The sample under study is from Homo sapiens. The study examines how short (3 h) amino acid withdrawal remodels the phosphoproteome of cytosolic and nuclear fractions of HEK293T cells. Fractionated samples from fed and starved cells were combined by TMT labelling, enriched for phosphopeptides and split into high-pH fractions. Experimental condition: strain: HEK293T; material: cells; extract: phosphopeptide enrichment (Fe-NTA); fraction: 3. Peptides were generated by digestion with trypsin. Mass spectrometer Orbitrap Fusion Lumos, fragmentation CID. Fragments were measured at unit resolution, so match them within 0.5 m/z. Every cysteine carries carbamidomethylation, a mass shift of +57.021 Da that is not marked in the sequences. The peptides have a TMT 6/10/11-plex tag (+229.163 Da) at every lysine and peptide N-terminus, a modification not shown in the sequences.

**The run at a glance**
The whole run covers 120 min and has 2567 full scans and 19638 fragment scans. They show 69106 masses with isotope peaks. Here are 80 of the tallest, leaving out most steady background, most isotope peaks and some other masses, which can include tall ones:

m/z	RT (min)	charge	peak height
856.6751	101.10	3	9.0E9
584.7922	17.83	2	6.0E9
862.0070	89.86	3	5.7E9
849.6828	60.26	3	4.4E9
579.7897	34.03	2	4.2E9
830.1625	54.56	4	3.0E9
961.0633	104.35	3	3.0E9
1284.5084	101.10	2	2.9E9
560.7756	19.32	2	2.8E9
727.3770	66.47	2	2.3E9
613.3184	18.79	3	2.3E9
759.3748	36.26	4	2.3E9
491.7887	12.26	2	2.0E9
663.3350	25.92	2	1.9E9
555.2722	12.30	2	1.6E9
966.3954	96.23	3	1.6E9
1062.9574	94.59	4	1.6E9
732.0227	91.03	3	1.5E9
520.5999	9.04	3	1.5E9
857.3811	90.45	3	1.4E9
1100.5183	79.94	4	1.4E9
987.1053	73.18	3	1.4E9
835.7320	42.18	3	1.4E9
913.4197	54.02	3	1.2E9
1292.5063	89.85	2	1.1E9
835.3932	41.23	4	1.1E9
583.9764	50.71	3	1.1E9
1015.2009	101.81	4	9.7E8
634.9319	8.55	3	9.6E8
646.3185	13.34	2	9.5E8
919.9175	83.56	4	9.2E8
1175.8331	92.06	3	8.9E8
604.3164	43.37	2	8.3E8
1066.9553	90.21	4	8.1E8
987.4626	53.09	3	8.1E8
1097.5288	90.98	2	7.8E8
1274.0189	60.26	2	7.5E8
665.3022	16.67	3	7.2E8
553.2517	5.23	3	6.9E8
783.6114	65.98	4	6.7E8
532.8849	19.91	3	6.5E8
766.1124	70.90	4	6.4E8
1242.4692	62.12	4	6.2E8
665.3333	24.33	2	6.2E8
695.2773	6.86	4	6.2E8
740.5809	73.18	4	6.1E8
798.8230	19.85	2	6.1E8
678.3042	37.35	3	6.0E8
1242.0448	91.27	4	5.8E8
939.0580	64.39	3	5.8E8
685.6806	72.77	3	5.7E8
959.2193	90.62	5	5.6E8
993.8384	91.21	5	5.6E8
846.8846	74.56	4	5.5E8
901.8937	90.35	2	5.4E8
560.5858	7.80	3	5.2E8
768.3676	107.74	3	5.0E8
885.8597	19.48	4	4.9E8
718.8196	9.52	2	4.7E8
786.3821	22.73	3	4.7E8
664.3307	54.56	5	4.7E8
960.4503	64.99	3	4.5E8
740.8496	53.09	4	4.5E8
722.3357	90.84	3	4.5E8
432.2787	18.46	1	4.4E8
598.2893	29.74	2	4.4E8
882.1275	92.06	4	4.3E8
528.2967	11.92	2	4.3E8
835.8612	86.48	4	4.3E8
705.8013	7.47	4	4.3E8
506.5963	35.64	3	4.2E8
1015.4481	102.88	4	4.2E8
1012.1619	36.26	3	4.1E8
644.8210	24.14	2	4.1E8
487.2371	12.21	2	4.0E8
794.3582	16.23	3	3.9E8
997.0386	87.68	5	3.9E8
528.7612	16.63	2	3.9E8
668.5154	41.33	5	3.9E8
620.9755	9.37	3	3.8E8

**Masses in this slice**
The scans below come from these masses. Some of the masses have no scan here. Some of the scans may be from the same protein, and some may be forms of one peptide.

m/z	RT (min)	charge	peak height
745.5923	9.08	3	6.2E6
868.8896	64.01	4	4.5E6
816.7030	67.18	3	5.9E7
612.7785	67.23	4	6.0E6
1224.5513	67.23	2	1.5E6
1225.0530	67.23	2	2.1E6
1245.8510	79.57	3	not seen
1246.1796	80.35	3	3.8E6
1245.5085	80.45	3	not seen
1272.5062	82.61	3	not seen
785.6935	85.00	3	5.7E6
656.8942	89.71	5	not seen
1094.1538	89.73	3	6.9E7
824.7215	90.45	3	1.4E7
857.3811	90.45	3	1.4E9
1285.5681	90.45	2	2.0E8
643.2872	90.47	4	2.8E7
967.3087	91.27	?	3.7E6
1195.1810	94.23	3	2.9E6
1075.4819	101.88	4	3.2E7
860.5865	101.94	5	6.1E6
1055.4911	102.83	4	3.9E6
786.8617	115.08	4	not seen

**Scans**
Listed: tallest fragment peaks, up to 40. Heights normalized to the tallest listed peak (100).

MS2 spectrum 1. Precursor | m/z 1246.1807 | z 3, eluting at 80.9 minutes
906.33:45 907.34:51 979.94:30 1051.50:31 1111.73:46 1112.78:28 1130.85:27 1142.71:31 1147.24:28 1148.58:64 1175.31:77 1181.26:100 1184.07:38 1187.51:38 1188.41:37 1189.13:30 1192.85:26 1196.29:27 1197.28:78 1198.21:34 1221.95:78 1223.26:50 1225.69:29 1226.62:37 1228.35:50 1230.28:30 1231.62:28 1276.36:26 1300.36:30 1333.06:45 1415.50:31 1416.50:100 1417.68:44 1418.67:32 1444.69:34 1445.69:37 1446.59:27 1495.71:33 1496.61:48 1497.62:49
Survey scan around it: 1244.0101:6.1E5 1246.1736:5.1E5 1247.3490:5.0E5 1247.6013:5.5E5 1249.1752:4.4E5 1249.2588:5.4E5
Identified fragments: 1495.71 [y13], 1415.50 [y26(2+)], 906.33 [b6], 1444.69 [b12], 1445.69 [b12 iso1]
Leading candidate: ATEDFLGSSSGYSSEDDYVGYSDVDQQS(+79.97)SSSR via the M+2 peak, less likely, 10% / ATEDFLGSSSGYSSEDDYVGYSDVDQQSS(+79.97)SSR via the M+2 peak, less likely, 10% / ATEDFLGSSSGYSSEDDYVGYSDVDQQSSSS(+79.97)R via the M+2 peak, less likely, 5% / ATEDFLGSSSGYSSEDDYVGYSDVDQQSSS(+79.97)SR via the M+2 peak, less likely, 5%
Source protein: SUN domain-containing protein 2 (SUN2, Q9UH99), if the peptide is right

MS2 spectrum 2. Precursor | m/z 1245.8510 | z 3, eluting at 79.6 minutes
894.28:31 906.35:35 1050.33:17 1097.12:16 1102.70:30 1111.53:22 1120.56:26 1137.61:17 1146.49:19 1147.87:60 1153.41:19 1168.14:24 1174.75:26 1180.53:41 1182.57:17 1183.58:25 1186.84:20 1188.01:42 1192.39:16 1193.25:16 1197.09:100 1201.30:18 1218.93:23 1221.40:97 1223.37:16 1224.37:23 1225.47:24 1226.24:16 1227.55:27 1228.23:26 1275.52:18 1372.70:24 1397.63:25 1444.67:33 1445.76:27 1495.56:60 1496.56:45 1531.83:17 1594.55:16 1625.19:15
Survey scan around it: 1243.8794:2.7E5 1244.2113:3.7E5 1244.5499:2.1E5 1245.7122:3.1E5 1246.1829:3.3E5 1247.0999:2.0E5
Identified fragments: 894.28 [y8], 1275.52 [y11 +S(+79.97)DV], 1495.56 [y13 +GY], 1594.55 [y14 +V], 1102.70 [y19(2+)], 1227.55 [y21(2+) +YS], 906.35 [b6], 1137.61 [b9 +GSS], 1224.37 [b10 +S], 1444.67 [b12 +GY], 1120.56 [b19(2+)], 1397.63 [y13-H3PO4], 1097.12 [y20-H3PO4(2+)], 1111.53 [b19-H2O(2+)], 1221.40 [b21-H2O(2+)], 1445.76 [b12 iso1], 1496.56 [y13 iso1]
Leading candidate: ATEDFLGSSSGYSSEDDYVGYS(+79.97)DVDQQSSSSR via the M+1 peak, less likely, 30% / ATEDFLGSSSGYSSEDDYVGYSDVDQQS(+79.97)SSSR via the M+1 peak, less likely, 15% / ATEDFLGSSSGYSSEDDYVGYSDVDQQSS(+79.97)SSR via the M+1 peak, less likely, 15% / ATEDFLGSSSGYSSEDDYVGYSDVDQQSSSS(+79.97)R via the M+1 peak, less likely, 15%
Source protein: SUN domain-containing protein 2 (SUN2, Q9UH99), if the peptide is right

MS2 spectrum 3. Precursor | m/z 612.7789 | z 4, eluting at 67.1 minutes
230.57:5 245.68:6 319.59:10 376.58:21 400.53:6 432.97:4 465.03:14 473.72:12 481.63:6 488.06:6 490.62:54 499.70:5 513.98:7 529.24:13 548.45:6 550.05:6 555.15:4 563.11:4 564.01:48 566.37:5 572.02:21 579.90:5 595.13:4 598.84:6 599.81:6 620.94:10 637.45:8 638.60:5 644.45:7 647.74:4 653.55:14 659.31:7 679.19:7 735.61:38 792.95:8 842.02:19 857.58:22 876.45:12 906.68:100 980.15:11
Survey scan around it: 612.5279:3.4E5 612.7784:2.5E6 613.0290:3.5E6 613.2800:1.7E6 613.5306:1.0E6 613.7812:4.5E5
Identified fragments: 376.58 [y1 +K], 490.62 [y2 +N], 319.59 [y3(2+) +F], 488.06 [b6(2+)], 579.90 [b8(2+) +PS], 644.45 [b9(2+) +E], 842.02 [b12(2+) +S(+79.97)ID], 906.68 [b13(2+) +E], 980.15 [b14(2+) +F], 679.19 [b10-H3PO4(2+)], 735.61 [b11-H3PO4(2+)], 792.95 [b12-H3PO4(2+)], 857.58 [b13-H3PO4(2+)]
Leading candidate: DTFEHDPSES(+79.97)IDEFNK, highly likely, 85% / DTFEHDPS(+79.97)ESIDEFNK, less likely, 10%
Source protein: Bcl-2-associated transcription factor 1 (BCLAF1, Q9NYF8)

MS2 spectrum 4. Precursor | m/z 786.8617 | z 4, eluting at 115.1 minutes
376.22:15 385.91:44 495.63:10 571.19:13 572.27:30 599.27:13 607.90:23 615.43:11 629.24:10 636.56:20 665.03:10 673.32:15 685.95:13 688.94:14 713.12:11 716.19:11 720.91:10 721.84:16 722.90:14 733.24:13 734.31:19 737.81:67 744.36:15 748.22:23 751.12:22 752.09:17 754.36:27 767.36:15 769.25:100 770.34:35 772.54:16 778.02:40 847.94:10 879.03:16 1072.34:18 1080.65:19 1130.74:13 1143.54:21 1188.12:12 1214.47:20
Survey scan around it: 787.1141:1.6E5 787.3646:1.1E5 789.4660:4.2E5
Identified fragments: 376.22 [y1 +K], 879.03 [y12(2+)], 734.31 [b6], 1080.65 [b17(2+)], 636.56 [y9-H3PO4(2+)], 629.24 [b5-H2O]
Leading candidate: GSGDTSNFDDYEEEDIRVSIT(+79.97)EK, about even, 45% / GSGDTSNFDDYEEEDIRVS(+79.97)ITEK, less likely, 35%
Source protein: cAMP-dependent protein kinase catalytic subunit beta (PRKACB, P22694)

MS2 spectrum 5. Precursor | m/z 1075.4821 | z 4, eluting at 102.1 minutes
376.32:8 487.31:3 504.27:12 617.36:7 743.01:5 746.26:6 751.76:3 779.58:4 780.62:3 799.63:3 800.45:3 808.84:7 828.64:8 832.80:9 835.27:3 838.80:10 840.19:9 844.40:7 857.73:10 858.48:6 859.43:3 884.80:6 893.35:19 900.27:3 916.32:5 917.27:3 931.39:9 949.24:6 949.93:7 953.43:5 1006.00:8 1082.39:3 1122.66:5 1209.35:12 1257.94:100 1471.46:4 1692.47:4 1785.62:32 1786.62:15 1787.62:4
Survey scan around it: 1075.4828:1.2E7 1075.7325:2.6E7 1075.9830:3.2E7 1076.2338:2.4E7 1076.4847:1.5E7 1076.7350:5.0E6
Identified fragments: 376.32 [y1 +K], 504.27 [y2 +Q], 617.36 [y3 +L], 746.26 [y4 +E], 1209.35 [y19(2+)], 1257.94 [y20(2+) +P], 931.39 [b6], 1471.46 [b10], 857.73 [b13(2+) +EGG], 1785.62 [b14 +A], 487.31 [y2-NH3], 1692.47 [y29-H3PO4(2+)], 800.45 [b5-H2O], 751.76 [b11-H3PO4(2+)], 808.84 [b13-H3PO4(2+)], 844.40 [b14-H3PO4(2+)], 893.35 [b14(2+) or b15-H3PO4(2+)], 1786.62 [b14 iso1]
Leading candidate: VENMDIS(+79.97)DEEEGGAPPPGS(+79.97)PQVLEEDEAELELQK, highly likely, 90%
Source protein: U4/U6.U5 tri-snRNP-associated protein 1 (SART1, O43290)

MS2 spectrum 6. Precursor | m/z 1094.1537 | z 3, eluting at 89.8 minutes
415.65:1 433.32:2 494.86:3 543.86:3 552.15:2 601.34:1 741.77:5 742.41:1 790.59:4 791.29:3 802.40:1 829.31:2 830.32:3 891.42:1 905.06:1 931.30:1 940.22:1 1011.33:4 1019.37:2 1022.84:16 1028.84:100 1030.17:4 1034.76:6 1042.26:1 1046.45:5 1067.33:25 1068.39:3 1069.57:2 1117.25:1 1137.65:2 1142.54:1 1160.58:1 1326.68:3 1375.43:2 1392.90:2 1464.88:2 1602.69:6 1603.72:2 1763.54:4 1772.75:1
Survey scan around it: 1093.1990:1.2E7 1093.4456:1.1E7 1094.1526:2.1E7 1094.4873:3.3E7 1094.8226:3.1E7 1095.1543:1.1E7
Identified fragments: 433.32 [y2 +GK], 543.86 [y5(2+) +KES(+79.97)], 802.40 [b5], 1046.45 [b7 +ED], 1602.69 [b12], 494.86 [y5-H3PO4(2+)], 791.29 [y9-H3PO4(2+)], 1375.43 [b19-H3PO4(2+)], 1603.72 [b12 iso1]
Leading candidate: AEGEWEDQEALDYFS(+79.97)DKES(+79.97)GK, more likely than not, 75% / AEGEWEDQEALDY(+79.97)FSDKES(+79.97)GK, less likely, 15%
Source protein: Bcl-2-associated transcription factor 1 (BCLAF1, Q9NYF8)

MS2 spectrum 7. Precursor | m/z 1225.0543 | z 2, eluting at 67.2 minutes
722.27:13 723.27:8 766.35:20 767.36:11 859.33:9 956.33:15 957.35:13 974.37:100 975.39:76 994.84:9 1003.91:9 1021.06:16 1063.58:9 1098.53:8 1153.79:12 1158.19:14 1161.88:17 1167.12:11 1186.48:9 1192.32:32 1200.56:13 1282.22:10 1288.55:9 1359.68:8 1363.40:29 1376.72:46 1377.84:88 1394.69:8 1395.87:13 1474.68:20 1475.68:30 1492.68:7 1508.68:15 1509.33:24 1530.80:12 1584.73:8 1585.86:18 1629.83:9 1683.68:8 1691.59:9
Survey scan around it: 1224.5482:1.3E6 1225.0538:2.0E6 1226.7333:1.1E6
Identified fragments: 766.35 [y4], 1377.84 [y9], 1474.68 [y10 +P], 722.27 [b4], 859.33 [b5 +H], 974.37 [b6 +D], 1063.58 [y7-H3PO4], 1192.32 [y8-H3PO4], 1376.72 [y10-H3PO4], 956.33 [b6-H2O], 1584.73 [b12-H3PO4], 723.27 [b4 iso1], 767.36 [y4 iso1], 975.39 [b6 iso1]
Leading candidate: DTFEHDPSES(+79.97)IDEFNK via the M+1 peak, highly likely, 90% / DTFEHDPS(+79.97)ESIDEFNK via the M+1 peak, less likely, 10%
Source protein: Bcl-2-associated transcription factor 1 (BCLAF1, Q9NYF8)

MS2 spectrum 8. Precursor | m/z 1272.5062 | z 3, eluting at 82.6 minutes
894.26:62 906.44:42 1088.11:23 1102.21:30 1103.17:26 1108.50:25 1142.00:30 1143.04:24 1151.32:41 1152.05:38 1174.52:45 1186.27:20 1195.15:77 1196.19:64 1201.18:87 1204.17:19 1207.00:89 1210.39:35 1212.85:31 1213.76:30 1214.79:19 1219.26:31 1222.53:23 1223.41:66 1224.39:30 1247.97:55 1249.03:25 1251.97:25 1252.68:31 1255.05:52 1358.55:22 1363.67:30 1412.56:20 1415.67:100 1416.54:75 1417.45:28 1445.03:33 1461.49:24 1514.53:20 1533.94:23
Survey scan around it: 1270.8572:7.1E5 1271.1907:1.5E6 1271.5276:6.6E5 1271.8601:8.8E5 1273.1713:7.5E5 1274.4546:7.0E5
Identified fragments: 894.26 [y8], 1108.50 [y10 +DV], 1358.55 [y12 +YS], 1415.67 [y13 +G], 1514.53 [y14 +V], 1186.27 [y20(2+)], 906.44 [b6], 1461.49 [b24(2+)], 1142.00 [b18-H2O(2+)], 1412.56 [b24-H3PO4(2+)], 1533.94 [b26-H3PO4(2+)], 1102.21 [y19(2+) or b18-H3PO4(2+)], 1151.32 [b18(2+) or b19-H3PO4(2+)], 1416.54 [y13 iso1]
Leading candidate: ATEDFLGSSSGYS(+79.97)S(+79.97)EDDYVGYSDVDQQSSSSR via the M+1 peak, less likely, 10% / ATEDFLGS(+79.97)SSGYSS(+79.97)EDDYVGYSDVDQQSSSSR via the M+1 peak, less likely, 10% / ATEDFLGS(+79.97)SSGYS(+79.97)SEDDYVGYSDVDQQSSSSR via the M+1 peak, less likely, 10% / ATEDFLGS(+79.97)SS(+79.97)GYSSEDDYVGYSDVDQQSSSSR via the M+1 peak, less likely, 5%
Source protein: SUN domain-containing protein 2 (SUN2, Q9UH99), if the peptide is right

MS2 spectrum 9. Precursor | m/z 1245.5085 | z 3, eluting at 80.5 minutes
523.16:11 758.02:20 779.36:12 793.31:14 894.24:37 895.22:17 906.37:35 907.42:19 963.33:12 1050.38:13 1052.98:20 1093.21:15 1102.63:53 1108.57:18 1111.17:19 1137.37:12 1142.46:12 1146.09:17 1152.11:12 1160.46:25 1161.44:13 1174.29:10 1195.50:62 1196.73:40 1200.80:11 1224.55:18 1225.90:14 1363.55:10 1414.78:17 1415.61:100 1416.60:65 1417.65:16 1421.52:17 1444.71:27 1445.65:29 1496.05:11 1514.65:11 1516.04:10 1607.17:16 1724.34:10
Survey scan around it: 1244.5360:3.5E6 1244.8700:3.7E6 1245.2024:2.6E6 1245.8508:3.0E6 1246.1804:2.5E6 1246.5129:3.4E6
Identified fragments: 523.16 [y5], 779.36 [y7 +QQ], 894.24 [y8 +D], 1108.57 [y10 +DV], 1195.50 [y11 +S], 1415.61 [y13 +GY], 1514.65 [y14 +V], 758.02 [y14(2+)], 1102.63 [y19(2+)], 1146.09 [y20(2+) +S], 793.31 [b5], 906.37 [b6 +L], 1050.38 [b8 +GS], 1224.55 [b10 +SS], 1444.71 [b12 +GY], 1111.17 [b18(2+)], 1160.46 [b19(2+) +V], 1421.52 [b24(2+)], 1496.05 [y28-H3PO4(2+)], 895.22 [y8 iso1], 907.42 [b6 iso1], 1416.60 [y13 iso1], 1445.65 [b12 iso1]
Leading candidate: ATEDFLGSSSGYSS(+79.97)EDDYVGYSDVDQQSSSSR, about even, 55% / ATEDFLGSSSGYS(+79.97)SEDDYVGYSDVDQQSSSSR, less likely, 30%
Source protein: SUN domain-containing protein 2 (SUN2, Q9UH99)

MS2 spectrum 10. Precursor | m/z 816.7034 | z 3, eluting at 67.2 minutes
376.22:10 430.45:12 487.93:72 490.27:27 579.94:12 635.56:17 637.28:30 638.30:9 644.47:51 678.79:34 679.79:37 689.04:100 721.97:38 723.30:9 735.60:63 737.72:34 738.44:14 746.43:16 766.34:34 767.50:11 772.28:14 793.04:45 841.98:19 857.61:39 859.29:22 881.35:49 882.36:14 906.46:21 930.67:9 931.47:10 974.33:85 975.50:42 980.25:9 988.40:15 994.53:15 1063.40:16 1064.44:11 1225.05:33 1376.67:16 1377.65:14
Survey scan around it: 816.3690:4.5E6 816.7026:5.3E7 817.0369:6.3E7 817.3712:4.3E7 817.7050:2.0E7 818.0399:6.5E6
The same neutral mass as scan 3, at another charge and at about the same time. The peaks in common include scan 3's b6(2+), b8(2+), b9(2+), b12(2+), b13(2+), b14(2+), y1 and y2.
Identified fragments: 376.22 [y1 +K], 490.27 [y2 +N], 637.28 [y3 +F], 766.34 [y4 +E], 881.35 [y5 +D], 994.53 [y6 +I], 737.72 [y10(2+)], 859.29 [b5], 430.45 [b5(2+)], 974.33 [b6 +D], 487.93 [b6(2+)], 579.94 [b8(2+) +PS], 644.47 [b9(2+) +E], 841.98 [b12(2+) +S(+79.97)ID], 906.46 [b13(2+) +E], 980.25 [b14(2+) +F], 1063.40 [y7-H3PO4], 1376.67 [y10-H3PO4], 746.43 [y11-H3PO4(2+)], 678.79 [b10-H3PO4(2+)], 735.60 [b11-H3PO4(2+)], 793.04 [b12-H3PO4(2+)], 857.61 [b13-H3PO4(2+)], 930.67 [b14-H3PO4(2+)], 988.40 [b15-H3PO4(2+)], 689.04 [y9(2+) or y10-H3PO4(2+)], 638.30 [y3 iso1], 767.50 [y4 iso1], 882.36 [y5 iso1], 975.50 [b6 iso1], 1064.44 [y7-H3PO4 iso1], 1377.65 [y10-H3PO4 iso1]
Leading candidate: DTFEHDPSES(+79.97)IDEFNK, highly likely, 90% / DTFEHDPS(+79.97)ESIDEFNK, less likely, 5%
Source protein: Bcl-2-associated transcription factor 1 (BCLAF1, Q9NYF8)

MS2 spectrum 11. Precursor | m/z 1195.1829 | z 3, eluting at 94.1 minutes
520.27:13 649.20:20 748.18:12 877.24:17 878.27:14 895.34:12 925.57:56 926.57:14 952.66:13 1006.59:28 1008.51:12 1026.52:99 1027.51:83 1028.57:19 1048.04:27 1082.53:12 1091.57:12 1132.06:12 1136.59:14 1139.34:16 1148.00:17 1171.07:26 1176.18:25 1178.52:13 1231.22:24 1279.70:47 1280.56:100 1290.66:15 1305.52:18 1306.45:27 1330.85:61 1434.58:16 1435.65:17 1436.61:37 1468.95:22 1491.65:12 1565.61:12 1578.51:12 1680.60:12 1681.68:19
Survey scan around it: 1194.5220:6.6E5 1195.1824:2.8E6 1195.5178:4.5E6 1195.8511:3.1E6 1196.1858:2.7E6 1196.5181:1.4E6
Identified fragments: 520.27 [y4], 649.20 [y5 +E], 748.18 [y6 +V], 877.24 [y7 +E], 1006.59 [y8 +E], 1305.52 [y11 +LGE], 1434.58 [y12 +E], 1565.61 [y13 +M], 1680.60 [y14 +D], 1231.22 [y21(2+)], 1279.70 [y22(2+) +P], 925.57 [b7], 1026.52 [b8 +T], 1290.66 [b10 +PS(+79.97)], 952.66 [b16(2+)], 1008.51 [b8-H2O], 1176.18 [b21-H3PO4(2+)], 1280.56 [b22-H2O(2+)], 926.57 [b7 iso1], 1435.65 [y12 iso1]
Leading candidate: SISGSTYTPS(+79.97)EAGNELDMELGEEEVEEESR, highly likely, 85%
Source protein: Repressor of RNA polymerase III transcription MAF1 homolog (MAF1, Q9H063)

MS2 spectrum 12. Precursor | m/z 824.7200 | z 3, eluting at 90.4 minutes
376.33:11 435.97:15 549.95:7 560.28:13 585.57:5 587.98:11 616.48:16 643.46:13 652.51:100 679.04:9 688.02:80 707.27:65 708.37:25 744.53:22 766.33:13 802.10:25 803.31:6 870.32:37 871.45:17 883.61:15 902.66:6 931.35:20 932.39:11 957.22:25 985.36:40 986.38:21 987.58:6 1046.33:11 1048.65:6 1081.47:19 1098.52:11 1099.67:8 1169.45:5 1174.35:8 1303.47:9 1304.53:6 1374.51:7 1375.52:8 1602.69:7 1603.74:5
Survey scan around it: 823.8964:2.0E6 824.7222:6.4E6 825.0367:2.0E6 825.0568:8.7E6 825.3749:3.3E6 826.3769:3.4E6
Identified fragments: 376.33 [y1 +K], 560.28 [y3 +S(-18.01)D], 707.27 [y4 +F], 870.32 [y5 +Y], 435.97 [y5(2+)], 985.36 [y6 +D], 1098.52 [y7 +L], 549.95 [y7(2+)], 1169.45 [y8 +A], 585.57 [y8(2+)], 931.35 [b6], 1046.33 [b7 +D], 1174.35 [b8 +Q], 587.98 [b8(2+)], 1303.47 [b9 +E], 652.51 [b9(2+)], 1374.51 [b10 +A], 688.02 [b10(2+)], 744.53 [b11(2+) +L], 1602.69 [b12 +D], 883.61 [b13(2+) +Y], 957.22 [b14(2+) +F], 1081.47 [y7-NH3], 643.46 [b9-H2O(2+)], 802.10 [b12(2+) or b5], 708.37 [y4 iso1], 871.45 [y5 iso1], 932.39 [b6 iso1], 986.38 [y6 iso1], 1099.67 [y7 iso1], 1304.53 [b9 iso1], 1375.52 [b10 iso1], 1603.74 [b12 iso1]
Leading candidate: AEGEWEDQEALDYFS(-18.01)DK, more likely than not, 75% / AEGEWEDQEALDYFSD(-18.01)K, less likely, 10%
Source protein: Bcl-2-associated transcription factor 1 (BCLAF1, Q9NYF8)

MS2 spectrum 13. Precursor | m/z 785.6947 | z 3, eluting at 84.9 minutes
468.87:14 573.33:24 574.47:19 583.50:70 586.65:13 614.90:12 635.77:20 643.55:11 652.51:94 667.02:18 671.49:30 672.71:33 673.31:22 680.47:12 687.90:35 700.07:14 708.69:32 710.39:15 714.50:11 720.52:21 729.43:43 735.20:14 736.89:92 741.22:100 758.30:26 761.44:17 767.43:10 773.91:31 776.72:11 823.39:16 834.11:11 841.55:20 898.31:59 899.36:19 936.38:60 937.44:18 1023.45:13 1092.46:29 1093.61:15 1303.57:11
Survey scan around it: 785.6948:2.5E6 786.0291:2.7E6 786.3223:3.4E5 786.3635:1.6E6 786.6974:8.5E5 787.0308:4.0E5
Identified fragments: 573.33 [y5], 841.55 [y7 +ST(+79.97)], 898.31 [y8 +G], 583.50 [y11(2+) +PGL], 667.02 [y12(2+) +S(+79.97)], 710.39 [y13(2+) +S], 823.39 [b5], 936.38 [b6 +I], 468.87 [b6(2+)], 1023.45 [b7 +S], 672.71 [b10(2+) +S(+79.97)PG], 729.43 [b11(2+) +L], 1092.46 [b8-H3PO4], 720.52 [b11-H2O(2+)], 680.47 [b11-H3PO4(2+) or a4], 899.36 [y8 iso1], 937.44 [b6 iso1], 1093.61 [b8-H3PO4 iso1]
Leading candidate: SIYDDISS(+79.97)PGLGST(+79.97)PLTSR, more likely than not, 65% / SIYDDISS(+79.97)PGLGS(+79.97)TPLTSR, less likely, 15%
Source protein: Nucleoporin NUP35 (NUP35, Q8NFH5), if the peptide is right

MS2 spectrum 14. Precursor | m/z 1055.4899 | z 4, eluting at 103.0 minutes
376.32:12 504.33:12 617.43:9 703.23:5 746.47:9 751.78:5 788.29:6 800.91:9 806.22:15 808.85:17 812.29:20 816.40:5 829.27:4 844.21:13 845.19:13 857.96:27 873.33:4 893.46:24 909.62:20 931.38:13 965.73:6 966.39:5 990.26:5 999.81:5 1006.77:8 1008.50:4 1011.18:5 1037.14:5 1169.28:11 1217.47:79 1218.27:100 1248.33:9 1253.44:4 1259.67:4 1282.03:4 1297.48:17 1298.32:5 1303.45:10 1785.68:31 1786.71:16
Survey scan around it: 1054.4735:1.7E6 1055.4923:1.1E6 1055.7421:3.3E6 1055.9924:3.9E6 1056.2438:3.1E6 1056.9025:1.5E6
Relative to scan 5, this peptide measures about 79.97 Da lighter. The peaks in common include scan 5's b6, b13(2+), b14, y1, y2, y3 and y4. Moved by the same mass, divided by the ion's charge: scan 5's y19(2+) to 1169.28, y20(2+) to 1217.47.
Identified fragments: 376.32 [y1 +K], 504.33 [y2 +Q], 617.43 [y3 +L], 746.47 [y4 +E], 1169.28 [y19(2+)], 1217.47 [y20(2+) +P], 1253.44 [y21(2+) +A], 703.23 [b4], 931.38 [b6 +DI], 800.91 [b11(2+)], 857.96 [b13(2+) +GG], 1785.68 [b14 +A], 893.46 [b14(2+)], 751.78 [b11-H3PO4(2+)], 808.85 [b13-H3PO4(2+)], 1786.71 [b14 iso1]
Leading candidate: VENMDIS(+79.97)DEEEGGAPPPGSPQVLEEDEAELELQK, highly likely, 90%
Source protein: U4/U6.U5 tri-snRNP-associated protein 1 (SART1, O43290)

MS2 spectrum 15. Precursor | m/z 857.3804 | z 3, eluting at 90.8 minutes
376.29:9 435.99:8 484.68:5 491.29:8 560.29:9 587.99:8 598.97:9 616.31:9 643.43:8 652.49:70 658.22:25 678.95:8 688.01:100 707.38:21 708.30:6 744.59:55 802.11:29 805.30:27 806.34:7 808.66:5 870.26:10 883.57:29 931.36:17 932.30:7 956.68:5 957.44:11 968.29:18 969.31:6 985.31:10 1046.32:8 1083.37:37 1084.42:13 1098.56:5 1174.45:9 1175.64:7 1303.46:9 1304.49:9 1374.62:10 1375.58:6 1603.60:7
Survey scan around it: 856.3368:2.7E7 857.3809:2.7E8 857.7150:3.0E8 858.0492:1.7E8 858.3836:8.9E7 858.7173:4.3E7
Identified fragments: 376.29 [y1 +K], 491.29 [y2 +D], 658.22 [y3 +S(+79.97)], 805.30 [y4 +F], 968.29 [y5 +Y], 484.68 [y5(2+)], 1083.37 [y6 +D], 598.97 [y7(2+) +L], 616.31 [b4], 931.36 [b6 +WE], 1046.32 [b7 +D], 1174.45 [b8 +Q], 587.99 [b8(2+)], 1303.46 [b9 +E], 652.49 [b9(2+)], 1374.62 [b10 +A], 688.01 [b10(2+)], 744.59 [b11(2+) +L], 883.57 [b13(2+) +DY], 956.68 [b14(2+) +F], 560.29 [y3-H3PO4], 707.38 [y4-H3PO4], 870.26 [y5-H3PO4], 435.99 [y5-H3PO4(2+)], 985.31 [y6-H3PO4], 1098.56 [y7-H3PO4], 643.43 [b9-H2O(2+)], 678.95 [b10-H2O(2+)], 802.11 [b12(2+) or b5], 708.30 [y4-H3PO4 iso1], 806.34 [y4 iso1], 932.30 [b6 iso1], 969.31 [y5 iso1], 1084.42 [y6 iso1], 1175.64 [b8 iso1], 1304.49 [b9 iso1], 1375.58 [b10 iso1]
Leading candidate: AEGEWEDQEALDYFS(+79.97)DK, almost certain, 99%
Source protein: Bcl-2-associated transcription factor 1 (BCLAF1, Q9NYF8)

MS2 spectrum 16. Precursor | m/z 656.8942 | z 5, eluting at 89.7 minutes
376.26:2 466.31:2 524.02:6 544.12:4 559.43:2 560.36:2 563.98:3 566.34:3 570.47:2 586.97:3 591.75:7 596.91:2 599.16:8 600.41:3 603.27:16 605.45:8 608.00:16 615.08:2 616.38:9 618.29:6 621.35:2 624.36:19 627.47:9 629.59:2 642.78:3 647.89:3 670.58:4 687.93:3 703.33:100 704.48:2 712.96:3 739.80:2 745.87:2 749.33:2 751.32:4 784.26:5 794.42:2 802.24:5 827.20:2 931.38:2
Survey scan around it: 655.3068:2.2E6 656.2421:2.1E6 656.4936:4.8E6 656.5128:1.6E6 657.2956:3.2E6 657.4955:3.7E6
Against scan 15, the neutral mass is about 710.32 Da heavier. The peaks in common include that scan's b4, b6, b10(2+) and y1.
Identified fragments: 376.26 [y1 +K], 703.33 [y13(3+)], 616.38 [b4], 931.38 [b6 +WE], 687.93 [b10(2+)], 627.47 [y12-H3PO4(3+)]
Leading candidate: AEGEWEDQEALDYFS(+79.97)DKES(+79.97)GK, about even, 55% / AEGEWEDQEALDY(+79.97)FSDKES(+79.97)GK, less likely, 25% / AEGEWEDQEALDY(+79.97)FS(+79.97)DKESGK, less likely, 5%
Source protein: Bcl-2-associated transcription factor 1 (BCLAF1, Q9NYF8)

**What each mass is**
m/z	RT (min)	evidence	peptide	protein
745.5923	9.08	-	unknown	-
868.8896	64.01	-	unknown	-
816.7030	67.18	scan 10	DTFEHDPSES(+79.97)IDEFNK (site uncertain)	BCLAF1
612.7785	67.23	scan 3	DTFEHDPSES(+79.97)IDEFNK (site uncertain)	BCLAF1
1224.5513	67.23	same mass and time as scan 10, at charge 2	DTFEHDPSES(+79.97)IDEFNK (site uncertain)	BCLAF1
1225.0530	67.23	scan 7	DTFEHDPSES(+79.97)IDEFNK via the M+1 peak (site uncertain)	BCLAF1
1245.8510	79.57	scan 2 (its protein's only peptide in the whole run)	ATEDFLGSSSGYSSEDDYVGYS(+79.97)DVDQQSSSSR via the M+1 peak (only a guess)	SUN2, if the peptide is right (rests on one peptide)
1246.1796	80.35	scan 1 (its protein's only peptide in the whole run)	ATEDFLGSSSGYSSEDDYVGYSDVDQQS(+79.97)SSSR via the M+2 peak (only a guess)	SUN2, if the peptide is right (rests on one peptide)
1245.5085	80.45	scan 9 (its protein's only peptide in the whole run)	ATEDFLGSSSGYSS(+79.97)EDDYVGYSDVDQQSSSSR (site uncertain)	SUN2 (rests on one peptide)
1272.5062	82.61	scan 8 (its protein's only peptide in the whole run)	ATEDFLGSSSGYS(+79.97)S(+79.97)EDDYVGYSDVDQQSSSSR via the M+1 peak (only a guess)	SUN2, if the peptide is right (rests on one peptide)
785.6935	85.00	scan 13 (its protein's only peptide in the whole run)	SIYDDISS(+79.97)PGLGST(+79.97)PLTSR (uncertain)	NUP35, if the peptide is right (rests on one peptide)
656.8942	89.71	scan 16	AEGEWEDQEALDYFS(+79.97)DKES(+79.97)GK (site uncertain)	BCLAF1
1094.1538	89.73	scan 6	AEGEWEDQEALDYFS(+79.97)DKES(+79.97)GK (site uncertain)	BCLAF1
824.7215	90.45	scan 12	AEGEWEDQEALDYFS(-18.01)DK (site uncertain)	BCLAF1
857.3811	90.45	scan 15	AEGEWEDQEALDYFS(+79.97)DK	BCLAF1
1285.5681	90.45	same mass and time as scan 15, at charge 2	AEGEWEDQEALDYFS(+79.97)DK	BCLAF1
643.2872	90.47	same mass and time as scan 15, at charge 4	AEGEWEDQEALDYFS(+79.97)DK	BCLAF1
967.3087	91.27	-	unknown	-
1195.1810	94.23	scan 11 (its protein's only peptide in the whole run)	SISGSTYTPS(+79.97)EAGNELDMELGEEEVEEESR	MAF1 (rests on one peptide)
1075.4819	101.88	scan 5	VENMDIS(+79.97)DEEEGGAPPPGS(+79.97)PQVLEEDEAELELQK	SART1
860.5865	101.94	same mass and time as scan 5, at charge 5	VENMDIS(+79.97)DEEEGGAPPPGS(+79.97)PQVLEEDEAELELQK	SART1
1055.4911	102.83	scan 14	VENMDIS(+79.97)DEEEGGAPPPGSPQVLEEDEAELELQK	SART1
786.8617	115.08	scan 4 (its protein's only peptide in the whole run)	GSGDTSNFDDYEEEDIRVSIT(+79.97)EK (site uncertain)	PRKACB (rests on one peptide)

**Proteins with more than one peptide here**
- Scans 3, 6, 7, 10, 12, 15 and 16: 3 peptides of Bcl-2-associated transcription factor 1 (BCLAF1, Q9NYF8). These scans cover residues 189-204 and 371-391 of its 920 residues.